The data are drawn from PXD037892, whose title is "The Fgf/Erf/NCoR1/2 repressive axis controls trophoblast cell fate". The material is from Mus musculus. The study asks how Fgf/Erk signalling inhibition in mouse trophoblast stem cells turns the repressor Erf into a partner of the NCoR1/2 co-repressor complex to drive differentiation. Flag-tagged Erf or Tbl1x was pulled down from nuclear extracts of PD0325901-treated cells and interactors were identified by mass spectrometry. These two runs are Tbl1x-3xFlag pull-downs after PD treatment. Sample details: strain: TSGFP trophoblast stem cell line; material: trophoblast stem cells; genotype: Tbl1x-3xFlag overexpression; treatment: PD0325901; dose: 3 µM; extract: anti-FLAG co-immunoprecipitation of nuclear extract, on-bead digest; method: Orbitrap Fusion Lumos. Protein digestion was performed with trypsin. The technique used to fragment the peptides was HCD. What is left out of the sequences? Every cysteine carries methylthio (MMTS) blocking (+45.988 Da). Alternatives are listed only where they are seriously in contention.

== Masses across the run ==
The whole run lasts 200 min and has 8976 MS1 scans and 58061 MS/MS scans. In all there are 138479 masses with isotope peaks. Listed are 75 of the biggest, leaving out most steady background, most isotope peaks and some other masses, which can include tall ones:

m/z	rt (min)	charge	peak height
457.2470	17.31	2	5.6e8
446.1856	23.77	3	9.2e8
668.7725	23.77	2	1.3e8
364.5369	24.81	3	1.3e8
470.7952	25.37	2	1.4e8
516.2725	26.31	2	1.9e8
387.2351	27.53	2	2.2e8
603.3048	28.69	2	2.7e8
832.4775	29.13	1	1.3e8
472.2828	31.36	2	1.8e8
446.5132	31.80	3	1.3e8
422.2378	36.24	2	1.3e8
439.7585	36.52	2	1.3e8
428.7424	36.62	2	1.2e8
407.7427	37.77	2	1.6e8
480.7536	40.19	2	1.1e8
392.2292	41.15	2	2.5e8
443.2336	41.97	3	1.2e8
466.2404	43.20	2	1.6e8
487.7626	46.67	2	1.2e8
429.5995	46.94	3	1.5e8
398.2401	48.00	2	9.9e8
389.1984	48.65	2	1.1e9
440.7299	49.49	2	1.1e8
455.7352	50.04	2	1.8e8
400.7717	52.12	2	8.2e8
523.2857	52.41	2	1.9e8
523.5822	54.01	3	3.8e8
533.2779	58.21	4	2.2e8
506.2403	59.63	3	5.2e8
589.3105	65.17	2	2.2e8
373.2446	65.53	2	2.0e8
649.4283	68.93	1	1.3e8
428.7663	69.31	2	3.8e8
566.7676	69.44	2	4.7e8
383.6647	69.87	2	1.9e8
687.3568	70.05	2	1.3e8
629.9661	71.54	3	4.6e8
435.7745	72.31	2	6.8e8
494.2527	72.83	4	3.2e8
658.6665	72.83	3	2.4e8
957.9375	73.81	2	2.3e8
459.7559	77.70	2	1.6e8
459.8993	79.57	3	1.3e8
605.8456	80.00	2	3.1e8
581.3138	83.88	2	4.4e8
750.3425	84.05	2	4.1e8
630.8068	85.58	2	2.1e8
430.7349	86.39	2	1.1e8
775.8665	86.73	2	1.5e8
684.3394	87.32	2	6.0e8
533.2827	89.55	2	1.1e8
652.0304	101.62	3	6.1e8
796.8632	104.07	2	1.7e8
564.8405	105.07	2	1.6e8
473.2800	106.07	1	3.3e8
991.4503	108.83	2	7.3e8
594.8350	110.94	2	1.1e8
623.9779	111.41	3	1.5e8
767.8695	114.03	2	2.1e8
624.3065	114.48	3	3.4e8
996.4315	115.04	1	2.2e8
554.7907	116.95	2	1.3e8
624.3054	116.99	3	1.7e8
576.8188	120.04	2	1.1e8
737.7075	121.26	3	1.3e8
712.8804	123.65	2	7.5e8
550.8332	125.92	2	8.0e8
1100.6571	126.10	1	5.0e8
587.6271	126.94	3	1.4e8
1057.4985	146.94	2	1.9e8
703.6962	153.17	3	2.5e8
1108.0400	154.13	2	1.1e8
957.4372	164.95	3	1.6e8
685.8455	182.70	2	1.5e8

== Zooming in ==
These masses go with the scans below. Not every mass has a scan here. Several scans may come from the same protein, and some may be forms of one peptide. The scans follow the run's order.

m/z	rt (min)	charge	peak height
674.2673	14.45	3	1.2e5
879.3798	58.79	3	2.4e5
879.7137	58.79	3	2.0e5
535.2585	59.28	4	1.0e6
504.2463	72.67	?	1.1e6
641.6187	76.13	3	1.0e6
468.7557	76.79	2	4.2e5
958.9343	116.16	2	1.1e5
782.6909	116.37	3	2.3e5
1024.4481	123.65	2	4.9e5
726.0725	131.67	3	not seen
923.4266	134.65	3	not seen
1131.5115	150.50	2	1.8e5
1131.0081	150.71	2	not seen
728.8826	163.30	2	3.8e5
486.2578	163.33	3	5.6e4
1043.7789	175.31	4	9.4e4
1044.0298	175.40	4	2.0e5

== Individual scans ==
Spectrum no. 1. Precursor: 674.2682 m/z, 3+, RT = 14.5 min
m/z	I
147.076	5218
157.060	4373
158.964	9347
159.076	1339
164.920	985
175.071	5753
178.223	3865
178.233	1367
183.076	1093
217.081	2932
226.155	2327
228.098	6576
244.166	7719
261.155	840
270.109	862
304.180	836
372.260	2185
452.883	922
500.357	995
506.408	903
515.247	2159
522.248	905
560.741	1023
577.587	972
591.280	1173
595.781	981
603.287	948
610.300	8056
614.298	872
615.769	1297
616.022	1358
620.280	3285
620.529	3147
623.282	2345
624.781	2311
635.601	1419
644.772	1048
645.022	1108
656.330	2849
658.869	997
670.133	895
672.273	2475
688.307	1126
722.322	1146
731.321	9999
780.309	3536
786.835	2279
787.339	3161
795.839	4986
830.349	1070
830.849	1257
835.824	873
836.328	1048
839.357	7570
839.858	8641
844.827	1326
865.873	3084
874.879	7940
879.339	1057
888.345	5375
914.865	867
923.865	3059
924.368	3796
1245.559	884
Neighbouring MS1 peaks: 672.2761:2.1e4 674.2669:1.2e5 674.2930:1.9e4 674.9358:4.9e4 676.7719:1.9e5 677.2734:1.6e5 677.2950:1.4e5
Fragment assignments: a2 = 147.076, b2-H2O = 157.060, SA internal = 159.076, b2 = 175.071, SE internal = 217.081, y2-H2O = 226.155, b3-H2O = 228.098, y2 = 244.166, y3 = 372.260, y4 = 500.357, y9-H3PO4^2 = 515.247, y11-H3PO4^2 = 623.282, y11^2 = 672.273, y13-H3PO4^2 = 731.321, y13^2 = 780.309, y14-H3PO4^2 = 795.839, y14-H2O^2 = 835.824, y14-H2O^2 M+1 = 836.328, y15-H3PO4^2 = 839.357, y15-H3PO4^2 M+1 = 839.858, y14^2 = 844.827, y16-H3PO4^2 = 874.879, y15-H2O^2 = 879.339, y15^2 = 888.345, y16-H2O^2 = 914.865, y16^2 = 923.865, y16^2 M+1 = 924.368, y11-H3PO4 = 1245.559
Potential peptides:
#1 SSASESETDDS[Phospho]DDDKKPK (confidence 95%)

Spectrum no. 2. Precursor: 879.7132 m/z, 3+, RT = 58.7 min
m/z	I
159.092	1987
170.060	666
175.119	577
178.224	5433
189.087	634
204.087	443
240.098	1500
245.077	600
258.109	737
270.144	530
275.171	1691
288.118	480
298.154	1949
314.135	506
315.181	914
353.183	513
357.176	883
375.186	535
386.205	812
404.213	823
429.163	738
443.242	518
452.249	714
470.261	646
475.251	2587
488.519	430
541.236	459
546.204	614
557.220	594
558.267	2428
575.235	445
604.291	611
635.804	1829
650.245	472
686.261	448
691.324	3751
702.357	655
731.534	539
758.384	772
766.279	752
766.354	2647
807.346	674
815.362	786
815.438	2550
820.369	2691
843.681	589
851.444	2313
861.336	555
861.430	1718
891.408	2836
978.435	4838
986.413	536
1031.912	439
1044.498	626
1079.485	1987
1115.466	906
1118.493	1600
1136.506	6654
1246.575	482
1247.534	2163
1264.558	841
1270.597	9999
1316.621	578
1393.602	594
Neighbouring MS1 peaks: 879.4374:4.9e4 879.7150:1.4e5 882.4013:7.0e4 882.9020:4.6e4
Fragment assignments: imm W = 159.092, TS internal = 189.087, EQ-H2O internal = 240.098, ED internal = 245.077, EQ internal = 258.109, y2 = 275.171, SAE internal = 288.118, b2-NH3 = 298.154, PSE internal = 314.135, b2 = 315.181, y3-H2O = 386.205, y3 = 404.213, DPSE internal = 429.163, b3 = 443.242, y4 = 475.251, b4-NH3 = 541.236, b4 = 558.267, y5 = 604.291, PSEDEQ internal = 686.261, y6 = 691.324, y7 = 820.369, y8 = 891.408, y9 = 978.435, b8 = 986.413, y10 = 1079.485, b9 = 1115.466, y11-H2O = 1118.493, y11 = 1136.506, y12-NH3 = 1247.534, y12 = 1264.558, y13 = 1393.602
Potential peptides:
#1 WKQDPSEDEQEQGTSAESEAEQK with an M+1 precursor (confidence 99%)

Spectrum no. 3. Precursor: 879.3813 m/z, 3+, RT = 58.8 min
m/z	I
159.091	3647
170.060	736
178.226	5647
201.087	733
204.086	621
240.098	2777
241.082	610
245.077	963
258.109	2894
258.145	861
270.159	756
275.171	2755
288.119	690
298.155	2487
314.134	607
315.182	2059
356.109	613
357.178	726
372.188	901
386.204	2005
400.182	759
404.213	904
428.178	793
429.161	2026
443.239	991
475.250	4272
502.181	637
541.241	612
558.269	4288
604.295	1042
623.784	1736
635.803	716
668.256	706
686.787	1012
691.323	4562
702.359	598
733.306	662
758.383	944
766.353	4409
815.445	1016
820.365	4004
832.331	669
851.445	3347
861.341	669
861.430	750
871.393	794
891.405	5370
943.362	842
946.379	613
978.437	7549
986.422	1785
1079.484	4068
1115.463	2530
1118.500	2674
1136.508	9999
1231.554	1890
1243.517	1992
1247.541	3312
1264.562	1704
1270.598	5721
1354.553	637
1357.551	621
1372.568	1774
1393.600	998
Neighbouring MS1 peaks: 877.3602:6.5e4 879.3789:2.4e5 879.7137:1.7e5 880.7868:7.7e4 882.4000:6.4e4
Fragment assignments: imm W = 159.091, AE internal = 201.087, EQ-H2O internal = 240.098, ED internal = 245.077, EQ internal = 258.109, y2-NH3 = 258.145, y2 = 275.171, SAE internal = 288.119, b2-NH3 = 298.155, PSE internal = 314.134, b2 = 315.182, KQD internal = 372.188, y3-H2O = 386.204, y3 = 404.213, QDPS internal = 428.178, DPSE internal = 429.161, b3 = 443.239, y4 = 475.250, EDEQ internal = 502.181, b4-NH3 = 541.241, b4 = 558.269, y5 = 604.295, y12-H2O^2 = 623.784, b11^2 = 686.787, y6 = 691.323, y7 = 820.365, b7 = 871.393, y8 = 891.405, y9 = 978.437, b8 = 986.422, y10 = 1079.484, b9 = 1115.463, y11-H2O = 1118.500, y11 = 1136.508, b10 = 1243.517, y12-NH3 = 1247.541, y12 = 1264.562, b11-H2O = 1354.553, b11 = 1372.568, y13 = 1393.600
Potential peptides:
#1 WKQDPSEDEQEQGTSAESEAEQK (confidence 99%)

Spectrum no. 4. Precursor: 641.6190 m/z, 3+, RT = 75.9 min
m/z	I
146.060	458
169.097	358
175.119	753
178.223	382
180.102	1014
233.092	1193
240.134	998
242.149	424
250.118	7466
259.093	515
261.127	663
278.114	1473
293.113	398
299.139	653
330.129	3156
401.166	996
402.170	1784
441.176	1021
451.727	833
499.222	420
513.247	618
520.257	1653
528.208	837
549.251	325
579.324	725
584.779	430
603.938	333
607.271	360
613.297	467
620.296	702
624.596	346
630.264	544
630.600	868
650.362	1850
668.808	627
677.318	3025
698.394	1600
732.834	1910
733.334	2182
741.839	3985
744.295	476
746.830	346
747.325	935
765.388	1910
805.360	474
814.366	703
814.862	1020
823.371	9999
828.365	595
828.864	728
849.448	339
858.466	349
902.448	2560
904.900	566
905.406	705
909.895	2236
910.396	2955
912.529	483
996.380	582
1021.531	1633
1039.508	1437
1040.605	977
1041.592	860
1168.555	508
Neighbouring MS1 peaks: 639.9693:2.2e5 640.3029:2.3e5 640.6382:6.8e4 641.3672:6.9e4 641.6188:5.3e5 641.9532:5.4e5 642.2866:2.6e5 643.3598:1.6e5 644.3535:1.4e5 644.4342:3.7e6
Fragment assignments: y1 = 175.119, a2 = 250.118, b2 = 278.114, YE internal = 293.113, b3 = 441.176, y8^2 = 451.727, y9^2 = 520.257, y14^3 = 549.251, y5 = 579.324, y10^2 = 584.779, y11^2 = 620.296, y6 = 650.362, y12-NH3^2 = 668.808, y12^2 = 677.318, y13-H2O^2 = 732.834, y13-H2O^2 M+1 = 733.334, y13^2 = 741.839, y7 = 765.388, y14-H2O^2 = 814.366, y14-NH3^2 = 814.862, y14^2 = 823.371, y8 = 902.448, y15^2 = 904.900, y15^2 M+1 = 905.406, y9 = 1039.508, y10 = 1168.555
Potential peptides:
#1 NYYENAEHHDAGFSIR (confidence 99%)

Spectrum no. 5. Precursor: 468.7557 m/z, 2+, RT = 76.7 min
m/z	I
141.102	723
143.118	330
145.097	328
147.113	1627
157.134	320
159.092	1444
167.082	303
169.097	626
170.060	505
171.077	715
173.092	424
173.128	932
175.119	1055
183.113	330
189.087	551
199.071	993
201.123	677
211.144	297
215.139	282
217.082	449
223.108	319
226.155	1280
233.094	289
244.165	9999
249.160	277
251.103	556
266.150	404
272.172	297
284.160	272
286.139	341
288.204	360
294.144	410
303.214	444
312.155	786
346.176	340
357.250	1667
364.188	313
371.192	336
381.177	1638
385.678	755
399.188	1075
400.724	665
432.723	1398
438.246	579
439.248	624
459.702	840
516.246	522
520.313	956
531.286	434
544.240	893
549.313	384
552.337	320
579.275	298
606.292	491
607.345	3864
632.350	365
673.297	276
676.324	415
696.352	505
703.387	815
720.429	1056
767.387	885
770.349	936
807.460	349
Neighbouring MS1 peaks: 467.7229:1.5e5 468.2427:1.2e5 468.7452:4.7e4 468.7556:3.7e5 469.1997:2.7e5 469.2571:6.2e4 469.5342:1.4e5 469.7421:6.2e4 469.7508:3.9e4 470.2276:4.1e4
Fragment assignments: y1 = 147.113, SL-CO internal = 173.128, SL-H2O internal = 183.113, a2 = 189.087, b2-H2O = 199.071, SL internal = 201.123, IP internal = 211.144, b2 = 217.082, SY-CO internal = 223.108, y2-H2O = 226.155, SY-H2O internal = 233.094, y2 = 244.165, SY internal = 251.103, b3-H2O = 312.155, LSY-H2O internal = 346.176, y3 = 357.250, LSY internal = 364.188, b4-H2O = 399.188, y4 = 520.313, y5 = 607.345, y6 = 720.429, y7 = 807.460
Potential peptides:
#1 ESLSYIPK (confidence 99%)

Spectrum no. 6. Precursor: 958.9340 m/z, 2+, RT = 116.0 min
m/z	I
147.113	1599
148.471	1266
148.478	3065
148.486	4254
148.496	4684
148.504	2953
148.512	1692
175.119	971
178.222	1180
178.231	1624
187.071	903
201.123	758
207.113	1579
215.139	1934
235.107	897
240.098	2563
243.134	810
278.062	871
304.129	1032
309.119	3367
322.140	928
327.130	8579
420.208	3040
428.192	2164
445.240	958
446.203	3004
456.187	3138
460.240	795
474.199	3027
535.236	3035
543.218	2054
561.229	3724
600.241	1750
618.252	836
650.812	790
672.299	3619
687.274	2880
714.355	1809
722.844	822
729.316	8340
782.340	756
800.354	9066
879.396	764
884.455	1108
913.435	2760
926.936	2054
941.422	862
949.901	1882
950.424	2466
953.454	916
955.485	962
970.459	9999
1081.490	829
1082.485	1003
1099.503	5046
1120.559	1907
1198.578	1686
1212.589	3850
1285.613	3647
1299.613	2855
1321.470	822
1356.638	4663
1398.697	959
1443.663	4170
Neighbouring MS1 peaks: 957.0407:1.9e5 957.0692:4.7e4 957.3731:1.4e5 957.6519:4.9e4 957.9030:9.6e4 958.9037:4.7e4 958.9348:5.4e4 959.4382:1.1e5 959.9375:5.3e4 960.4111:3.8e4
Fragment assignments: y1 = 147.113, EG internal = 187.071, SL internal = 201.123, SF-CO internal = 207.113, SF internal = 235.107, b2 = 240.098, SFS-H2O internal = 304.129, b3-H2O = 309.119, SFS internal = 322.140, b3 = 327.130, y4 = 420.208, a4 = 446.203, b4-H2O = 456.187, b4 = 474.199, y5 = 535.236, b5-H2O = 543.218, b5 = 561.229, b6-H2O = 600.241, b6 = 618.252, y6 = 672.299, b7-H2O = 687.274, y7 = 729.316, y8-H2O = 782.340, y8 = 800.354, y9 = 913.435, p-NH3^2 = 950.424, y10 = 970.459, y11-H2O = 1081.490, y11-H2O M+1 = 1082.485, y11 = 1099.503, y12 = 1212.589, y13 = 1299.613, y14 = 1356.638, y15 = 1443.663
Potential peptides:
#1 [Gln->pyro-Glu]-QQSFSGSLEGLAGHDGSEK (confidence 99%)
Apparently also in the isolation window: EICQLSNEAGIAENQPR, charge 2, m/z 959.44; its peaks: y1 = 175.119, b2 = 243.134, y6 = 714.355, y8 = 884.455, y11 = 1198.578, y12 = 1285.613, y13 = 1398.697

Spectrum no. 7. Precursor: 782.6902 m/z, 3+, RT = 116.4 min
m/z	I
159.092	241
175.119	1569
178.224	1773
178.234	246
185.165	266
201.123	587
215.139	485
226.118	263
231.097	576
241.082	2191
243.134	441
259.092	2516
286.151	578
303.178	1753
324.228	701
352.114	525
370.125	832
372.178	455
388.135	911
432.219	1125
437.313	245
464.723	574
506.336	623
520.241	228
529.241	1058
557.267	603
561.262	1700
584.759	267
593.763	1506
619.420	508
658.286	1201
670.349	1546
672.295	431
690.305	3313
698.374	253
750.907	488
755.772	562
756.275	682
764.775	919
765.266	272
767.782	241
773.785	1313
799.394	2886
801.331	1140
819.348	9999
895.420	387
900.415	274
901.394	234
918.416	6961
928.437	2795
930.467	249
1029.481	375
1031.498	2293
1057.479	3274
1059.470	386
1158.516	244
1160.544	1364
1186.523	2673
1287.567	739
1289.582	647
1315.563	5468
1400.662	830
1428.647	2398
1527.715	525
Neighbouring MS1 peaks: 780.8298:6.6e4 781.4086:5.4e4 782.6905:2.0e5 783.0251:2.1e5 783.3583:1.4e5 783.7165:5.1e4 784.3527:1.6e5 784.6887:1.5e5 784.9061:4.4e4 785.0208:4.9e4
Fragment assignments: y1 = 175.119, EL-CO internal = 215.139, EE-CO internal = 231.097, EE-H2O internal = 241.082, EL internal = 243.134, EE internal = 259.092, y2-NH3 = 286.151, y2 = 303.178, EEE-H2O internal = 370.125, EEL internal = 372.178, EEE internal = 388.135, y3 = 432.219, b8^2 = 464.723, b9-H2O^2 = 520.241, b9^2 = 529.241, b5 = 557.267, y4 = 561.262, b10-H2O^2 = 584.759, b10^2 = 593.763, b11^2 = 658.286, b6 = 670.349, y5-H2O = 672.295, y5 = 690.305, b7 = 799.394, y6-H2O = 801.331, y6 = 819.348, y7-NH3 = 901.394, y7 = 918.416, b8 = 928.437, a9 = 1029.481, y8 = 1031.498, b9 = 1057.479, y9 = 1160.544, b10 = 1186.523, a11 = 1287.567, y10 = 1289.582, b11 = 1315.563, b12 = 1428.647, b13 = 1527.715
Potential peptides:
#1 AAREELEEEEELVEEEEQR (confidence 99%)

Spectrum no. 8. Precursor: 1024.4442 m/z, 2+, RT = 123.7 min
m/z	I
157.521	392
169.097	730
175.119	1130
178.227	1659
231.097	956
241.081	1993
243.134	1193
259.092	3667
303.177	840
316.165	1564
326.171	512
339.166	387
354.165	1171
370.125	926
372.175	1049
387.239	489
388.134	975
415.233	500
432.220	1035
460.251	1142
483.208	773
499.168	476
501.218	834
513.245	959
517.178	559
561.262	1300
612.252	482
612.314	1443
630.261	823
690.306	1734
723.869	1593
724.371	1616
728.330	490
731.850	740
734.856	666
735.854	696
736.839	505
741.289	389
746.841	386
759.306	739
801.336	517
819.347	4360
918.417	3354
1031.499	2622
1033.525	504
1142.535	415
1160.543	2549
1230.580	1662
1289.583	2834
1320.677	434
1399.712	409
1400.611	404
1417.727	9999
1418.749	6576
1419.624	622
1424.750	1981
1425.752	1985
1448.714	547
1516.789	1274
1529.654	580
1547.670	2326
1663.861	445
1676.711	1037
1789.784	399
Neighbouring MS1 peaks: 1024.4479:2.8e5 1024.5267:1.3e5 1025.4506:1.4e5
Against scan 7, the neutral mass is about 298.17 Da lighter. Shared peaks include that scan's y3, y4, y5, y6, y7, y8, y9 and y10. Moved by the same mass: that scan's b5 to 259.092 (b2 here), b6 to 372.175 (b3 here), b7 to 501.218 (b4 here), b8 to 630.261 (b5 here), b9 to 759.306 (b6 here).
Fragment assignments: y1 = 175.119, a2 = 231.097, b2-H2O = 241.081, EL internal = 243.134, b2 = 259.092, y2 = 303.177, b3-H2O = 354.165, EEE-H2O internal = 370.125, b3 = 372.175, EEE internal = 388.134, y3 = 432.220, b4-H2O = 483.208, b4 = 501.218, EEEE internal = 517.178, y4 = 561.262, b5-H2O = 612.252, b5 = 630.261, y5 = 690.306, b6-H2O = 741.289, b6 = 759.306, y6-H2O = 801.336, y6 = 819.347, y7 = 918.417, y8 = 1031.499, y9-H2O = 1142.535, y9 = 1160.543, y10 = 1289.583, y11-H2O = 1400.611, y12-H2O = 1529.654, y12 = 1547.670, y13 = 1676.711, y14 = 1789.784
Potential peptides:
#1 EELEEEEELVEEEEQR (confidence 99%)

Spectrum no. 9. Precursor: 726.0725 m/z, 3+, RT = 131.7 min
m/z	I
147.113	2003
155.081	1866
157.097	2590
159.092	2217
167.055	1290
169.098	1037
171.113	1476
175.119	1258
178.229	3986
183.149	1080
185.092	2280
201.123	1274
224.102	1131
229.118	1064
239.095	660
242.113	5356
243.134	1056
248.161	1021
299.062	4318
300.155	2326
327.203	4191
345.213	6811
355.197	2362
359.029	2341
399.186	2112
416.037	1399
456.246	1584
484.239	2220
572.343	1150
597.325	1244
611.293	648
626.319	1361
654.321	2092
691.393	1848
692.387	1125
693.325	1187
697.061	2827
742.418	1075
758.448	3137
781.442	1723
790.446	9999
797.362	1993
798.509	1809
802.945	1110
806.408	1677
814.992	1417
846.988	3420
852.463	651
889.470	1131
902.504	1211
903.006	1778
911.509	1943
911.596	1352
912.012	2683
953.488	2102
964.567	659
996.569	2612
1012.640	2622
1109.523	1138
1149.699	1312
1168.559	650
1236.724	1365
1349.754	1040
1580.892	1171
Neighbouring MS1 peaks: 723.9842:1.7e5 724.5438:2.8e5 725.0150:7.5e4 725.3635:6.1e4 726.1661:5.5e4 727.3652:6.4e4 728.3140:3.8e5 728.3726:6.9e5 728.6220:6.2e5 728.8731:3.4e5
Fragment assignments: y1 = 147.113, PG internal = 155.081, a2 = 157.097, GL internal = 171.113, b2 = 185.092, b3-H2O = 224.102, b3 = 242.113, LE internal = 243.134, y2 = 248.161, GLE internal = 300.155, y3-H2O = 327.203, y3 = 345.213, b4 = 355.197, y4-NH3 = 456.246, b5 = 484.239, y5 = 572.343, b6 = 597.325, y12^2 = 692.387, y19^3 = 697.061, y14-CH4SO^2 = 758.448, y14-H2O^2 = 781.442, y14^2 = 790.446, y7 = 798.509, b15^2 = 802.945, y15-CH4SO^2 = 814.992, y15^2 = 846.988, y16-H2O^2 = 902.504, y16-NH3^2 = 903.006, y16^2 = 911.509, y8 = 911.596, y16^2 M+1 = 912.012, y18-CH4SO^2 = 964.567, y18^2 = 996.569, y9 = 1012.640, y10 = 1149.699, y11 = 1236.724
Potential peptides:
#1 SPGLELPVM[Oxidation]SHTILLVQPTK (confidence 99%)

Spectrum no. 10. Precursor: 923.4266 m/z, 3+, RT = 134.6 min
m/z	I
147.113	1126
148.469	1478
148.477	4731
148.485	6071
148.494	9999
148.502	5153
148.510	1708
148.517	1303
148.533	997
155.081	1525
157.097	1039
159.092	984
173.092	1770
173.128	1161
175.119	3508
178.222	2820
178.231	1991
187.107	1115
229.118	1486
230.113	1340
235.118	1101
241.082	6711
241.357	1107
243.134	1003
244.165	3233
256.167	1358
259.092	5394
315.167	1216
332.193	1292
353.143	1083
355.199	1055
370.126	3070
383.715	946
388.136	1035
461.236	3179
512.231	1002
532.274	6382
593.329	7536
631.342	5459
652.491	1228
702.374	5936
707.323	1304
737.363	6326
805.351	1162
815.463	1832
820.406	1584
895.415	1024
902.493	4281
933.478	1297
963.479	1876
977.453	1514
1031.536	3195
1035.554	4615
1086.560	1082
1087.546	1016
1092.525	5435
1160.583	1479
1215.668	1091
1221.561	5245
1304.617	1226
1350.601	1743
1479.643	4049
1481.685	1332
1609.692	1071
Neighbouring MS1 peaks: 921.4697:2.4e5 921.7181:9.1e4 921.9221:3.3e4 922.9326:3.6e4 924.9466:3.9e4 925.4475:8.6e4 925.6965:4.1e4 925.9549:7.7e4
Fragment assignments: y1 = 147.113, y2-NH3 = 187.107, y3-NH3 = 315.167, y3 = 332.193, LPGS internal = 355.199, EEE-H2O internal = 370.126, EEE internal = 388.136, y4 = 461.236, y5 = 532.274, b6 = 593.329, y6 = 631.342, y7 = 702.374, y8 = 815.463, y9 = 902.493, b10 = 963.479, y10 = 1031.536, b11 = 1092.525, y11 = 1160.583, b12 = 1221.561, b13 = 1350.601, b14 = 1479.643
Potential peptides:
#1 VPGPELPGSEEEEEEEESLAVAEQGK (confidence 98%)

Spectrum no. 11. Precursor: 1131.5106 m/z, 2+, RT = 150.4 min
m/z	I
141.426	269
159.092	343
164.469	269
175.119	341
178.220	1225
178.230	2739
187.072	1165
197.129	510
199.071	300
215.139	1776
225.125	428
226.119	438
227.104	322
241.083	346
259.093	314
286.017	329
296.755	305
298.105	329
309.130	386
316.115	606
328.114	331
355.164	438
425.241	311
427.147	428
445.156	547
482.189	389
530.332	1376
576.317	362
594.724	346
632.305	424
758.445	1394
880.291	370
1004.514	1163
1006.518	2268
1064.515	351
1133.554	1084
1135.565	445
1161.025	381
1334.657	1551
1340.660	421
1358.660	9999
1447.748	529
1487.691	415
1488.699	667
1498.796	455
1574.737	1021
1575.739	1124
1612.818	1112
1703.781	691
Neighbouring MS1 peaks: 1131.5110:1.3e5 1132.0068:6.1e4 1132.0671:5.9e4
Fragment assignments: y1 = 175.119, EG internal = 187.072, a2 = 215.139, b2-H2O = 225.125, PQ internal = 226.119, EP internal = 227.104, EE-H2O internal = 241.083, EE internal = 259.093, EGE-H2O internal = 298.105, EGE internal = 316.115, EPQ internal = 355.164, EGEE internal = 445.156, y4 = 530.332, y6 = 758.445, y8 = 1004.514, y9 = 1133.554, y11-H2O = 1340.660, y11 = 1358.660, y12 = 1487.691, y12 M+1 = 1488.699, y13 = 1574.737, y13 M+1 = 1575.739, y14 = 1703.781
Potential peptides:
#1 EIEGEESEPQEMDIDEILR with an M+1 precursor (confidence 99%)

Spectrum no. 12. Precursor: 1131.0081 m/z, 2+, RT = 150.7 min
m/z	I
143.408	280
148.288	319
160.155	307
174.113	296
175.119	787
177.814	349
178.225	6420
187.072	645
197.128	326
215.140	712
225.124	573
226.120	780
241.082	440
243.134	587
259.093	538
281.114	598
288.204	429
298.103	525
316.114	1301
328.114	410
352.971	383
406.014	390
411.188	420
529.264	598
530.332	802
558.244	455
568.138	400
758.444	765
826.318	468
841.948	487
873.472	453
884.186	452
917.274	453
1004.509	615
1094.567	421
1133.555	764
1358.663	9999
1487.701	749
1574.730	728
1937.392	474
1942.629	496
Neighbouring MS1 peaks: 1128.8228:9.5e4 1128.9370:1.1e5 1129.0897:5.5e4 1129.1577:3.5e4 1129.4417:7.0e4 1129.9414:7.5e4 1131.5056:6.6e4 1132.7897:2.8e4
Fragment assignments: y1 = 175.119, EG internal = 187.072, a2 = 215.140, b2-H2O = 225.124, PQ internal = 226.120, EE-H2O internal = 241.082, b2 = 243.134, EE internal = 259.093, y2 = 288.204, EGE-H2O internal = 298.103, EGE internal = 316.114, b4-H2O = 411.188, y4 = 530.332, b5 = 558.244, y6 = 758.444, y7 = 873.472, y8 = 1004.509, y9 = 1133.555, y11 = 1358.663, y12 = 1487.701, y13 = 1574.730
Potential peptides:
#1 EIEGEESEPQEMDIDEILR (confidence 99%)

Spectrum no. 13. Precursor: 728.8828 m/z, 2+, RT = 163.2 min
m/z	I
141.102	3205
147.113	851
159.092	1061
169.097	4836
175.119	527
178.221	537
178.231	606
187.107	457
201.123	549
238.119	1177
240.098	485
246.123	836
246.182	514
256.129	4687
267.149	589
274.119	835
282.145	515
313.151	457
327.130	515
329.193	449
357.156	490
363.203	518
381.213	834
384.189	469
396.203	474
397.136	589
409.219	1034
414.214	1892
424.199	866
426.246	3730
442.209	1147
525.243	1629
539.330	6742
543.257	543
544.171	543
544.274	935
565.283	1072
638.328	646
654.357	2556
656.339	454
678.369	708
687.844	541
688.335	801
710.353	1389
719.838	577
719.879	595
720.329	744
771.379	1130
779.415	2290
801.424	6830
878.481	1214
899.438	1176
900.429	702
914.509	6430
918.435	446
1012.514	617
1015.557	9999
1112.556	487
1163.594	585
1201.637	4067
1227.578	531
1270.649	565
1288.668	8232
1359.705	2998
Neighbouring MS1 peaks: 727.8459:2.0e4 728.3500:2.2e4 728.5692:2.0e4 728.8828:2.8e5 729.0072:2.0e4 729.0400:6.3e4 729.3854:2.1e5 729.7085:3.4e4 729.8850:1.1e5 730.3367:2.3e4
Fragment assignments: a2 = 141.102, imm W = 159.092, b2 = 169.097, y1 = 175.119, b3-H2O = 238.119, SW-CO internal = 246.123, b3 = 256.129, SW internal = 274.119, y3 = 329.193, y4-NH3 = 409.219, a4 = 414.214, b4-H2O = 424.199, y4 = 426.246, b4 = 442.209, b5-H2O = 525.243, y5 = 539.330, b5 = 543.257, b6-H2O = 638.328, y6 = 654.357, b6 = 656.339, p-H2O^2 = 719.879, y7 = 801.424, b8-H2O = 900.429, y8 = 914.509, b8 = 918.435, y9 = 1015.557, y10 = 1201.637, y11-H2O = 1270.649, y11 = 1288.668, y12 = 1359.705
Potential peptides:
#1 PASWTLFDLPGPR (confidence 99%)

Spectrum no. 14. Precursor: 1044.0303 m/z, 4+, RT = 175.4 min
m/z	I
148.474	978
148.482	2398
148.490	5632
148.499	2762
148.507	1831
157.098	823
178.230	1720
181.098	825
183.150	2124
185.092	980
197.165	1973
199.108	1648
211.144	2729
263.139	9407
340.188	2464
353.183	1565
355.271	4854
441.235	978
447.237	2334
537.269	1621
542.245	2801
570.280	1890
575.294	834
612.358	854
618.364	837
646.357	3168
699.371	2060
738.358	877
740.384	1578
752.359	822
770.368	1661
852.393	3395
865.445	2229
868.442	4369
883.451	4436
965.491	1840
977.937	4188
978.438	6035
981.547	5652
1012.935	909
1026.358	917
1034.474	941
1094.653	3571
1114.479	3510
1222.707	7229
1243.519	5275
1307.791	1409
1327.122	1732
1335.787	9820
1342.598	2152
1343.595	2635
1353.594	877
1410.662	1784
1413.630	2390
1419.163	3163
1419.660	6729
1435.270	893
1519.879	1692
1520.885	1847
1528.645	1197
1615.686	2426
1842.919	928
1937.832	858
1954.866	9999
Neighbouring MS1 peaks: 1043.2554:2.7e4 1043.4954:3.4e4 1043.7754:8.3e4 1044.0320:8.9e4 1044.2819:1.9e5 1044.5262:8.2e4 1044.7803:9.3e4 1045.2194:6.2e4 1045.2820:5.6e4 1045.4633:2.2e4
Fragment assignments: PS-CO internal = 157.098, PT-H2O internal = 181.098, IP-CO internal = 183.150, PS internal = 185.092, PT internal = 199.108, IP internal = 211.144, PLE internal = 340.188, b3 = 355.271, PTLE internal = 441.235, y3 = 447.237, PLESD internal = 542.245, PTLEE internal = 570.280, y4 = 575.294, y5 = 738.358, y6 = 852.393, y7 = 965.491, y16^2 = 977.937, y16^2 M+1 = 978.438, b9 = 981.547, y17^2 = 1034.474, b10 = 1094.653, y8 = 1114.479, b11 = 1222.707, y9 = 1243.519, a12 = 1307.791, y23^2 = 1327.122, b12 = 1335.787, y10 = 1342.598, y10 M+1 = 1343.595, y25-NH3^2 = 1410.662, y11 = 1413.630, y25^2 = 1419.163, y25^2 M+1 = 1419.660, b14 = 1519.879, b14 M+1 = 1520.885, y12 = 1528.645, y13 = 1615.686, y16-NH3 = 1937.832, y16 = 1954.866
Potential peptides:
#1 KIIPTLEEGLQLPSPTATSQLPLESDAVECLNYQHYK with an M+1 precursor (confidence 99%)

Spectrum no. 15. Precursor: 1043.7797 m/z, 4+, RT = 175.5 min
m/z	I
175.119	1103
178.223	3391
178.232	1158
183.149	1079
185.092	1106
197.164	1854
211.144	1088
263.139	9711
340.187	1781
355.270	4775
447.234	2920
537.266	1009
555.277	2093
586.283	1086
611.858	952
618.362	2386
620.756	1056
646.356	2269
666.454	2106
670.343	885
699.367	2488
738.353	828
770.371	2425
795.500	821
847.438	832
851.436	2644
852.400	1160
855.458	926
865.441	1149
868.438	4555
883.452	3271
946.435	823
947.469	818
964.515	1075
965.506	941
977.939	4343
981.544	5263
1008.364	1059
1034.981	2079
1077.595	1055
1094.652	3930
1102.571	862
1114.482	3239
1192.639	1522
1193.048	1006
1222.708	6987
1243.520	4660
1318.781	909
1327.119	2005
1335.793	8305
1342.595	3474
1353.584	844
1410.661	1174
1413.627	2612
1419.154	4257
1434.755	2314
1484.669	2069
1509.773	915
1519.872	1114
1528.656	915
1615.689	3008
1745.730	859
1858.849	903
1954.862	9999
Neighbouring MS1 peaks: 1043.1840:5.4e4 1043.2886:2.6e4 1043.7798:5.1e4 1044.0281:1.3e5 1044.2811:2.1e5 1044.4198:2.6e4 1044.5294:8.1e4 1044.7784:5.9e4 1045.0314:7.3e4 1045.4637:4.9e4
Fragment assignments: IP-CO internal = 183.149, PS internal = 185.092, IP internal = 211.144, PLE internal = 340.187, b3 = 355.270, y3 = 447.234, PSPTAT internal = 555.277, PTATSQ internal = 586.283, b11^2 = 611.858, b6 = 666.454, y5 = 738.353, b7 = 795.500, y6 = 852.400, y25^3 = 946.435, y16^2 = 977.939, b10 = 1094.652, y8 = 1114.482, b11 = 1222.708, y9 = 1243.520, b12-NH3 = 1318.781, y23^2 = 1327.119, b12 = 1335.793, y10 = 1342.595, y25-NH3^2 = 1410.661, y11 = 1413.627, y25^2 = 1419.154, b14 = 1519.872, y12 = 1528.656, y13 = 1615.689, y16 = 1954.862
Potential peptides:
#1 KIIPTLEEGLQLPSPTATSQLPLESDAVECLNYQHYK (confidence 99%)

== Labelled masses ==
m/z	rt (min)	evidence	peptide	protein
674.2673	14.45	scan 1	SSASESETDDS[Phospho]DDDKKPK	Chd2
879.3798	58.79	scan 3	WKQDPSEDEQEQGTSAESEAEQK	Chd2
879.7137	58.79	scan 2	WKQDPSEDEQEQGTSAESEAEQK with an M+1 precursor	Chd2
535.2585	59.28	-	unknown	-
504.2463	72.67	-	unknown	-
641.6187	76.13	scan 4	NYYENAEHHDAGFSIR	Plekhg3
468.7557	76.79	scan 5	ESLSYIPK	Plekhg3
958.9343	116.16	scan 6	[Gln->pyro-Glu]-QQSFSGSLEGLAGHDGSEK	Plekhg3
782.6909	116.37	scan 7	AAREELEEEEELVEEEEQR	Plekhg3
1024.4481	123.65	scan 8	EELEEEEELVEEEEQR	Plekhg3
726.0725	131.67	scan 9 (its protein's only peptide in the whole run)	SPGLELPVM[Oxidation]SHTILLVQPTK	Erh (rests on one peptide)
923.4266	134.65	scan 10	VPGPELPGSEEEEEEEESLAVAEQGK	Plekhg3
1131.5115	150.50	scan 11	EIEGEESEPQEMDIDEILR with an M+1 precursor	Chd2
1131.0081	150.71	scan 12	EIEGEESEPQEMDIDEILR	Chd2
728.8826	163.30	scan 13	PASWTLFDLPGPR	Plekhg3
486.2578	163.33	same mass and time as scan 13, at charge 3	PASWTLFDLPGPR	Plekhg3
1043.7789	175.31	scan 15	KIIPTLEEGLQLPSPTATSQLPLESDAVECLNYQHYK	Hnrnpk
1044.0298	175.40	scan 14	KIIPTLEEGLQLPSPTATSQLPLESDAVECLNYQHYK with an M+1 precursor	Hnrnpk

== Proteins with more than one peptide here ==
- Scans 1, 2, 3, 11 and 12: 3 peptides of Chromodomain-helicase-DNA-binding protein 2 (Chd2, E9PZM4). These scans cover residues 151-173, 982-1000 and 1098-1115 of its 1827 residues.
- Scans 4, 5, 6, 7, 8, 10 and 13: 7 peptides of Pleckstrin homology domain-containing family G member 3 (Plekhg3, Q4VAC9). These scans cover residues 525-588, 843-858, 861-868 and 902-914 of its 1341 residues.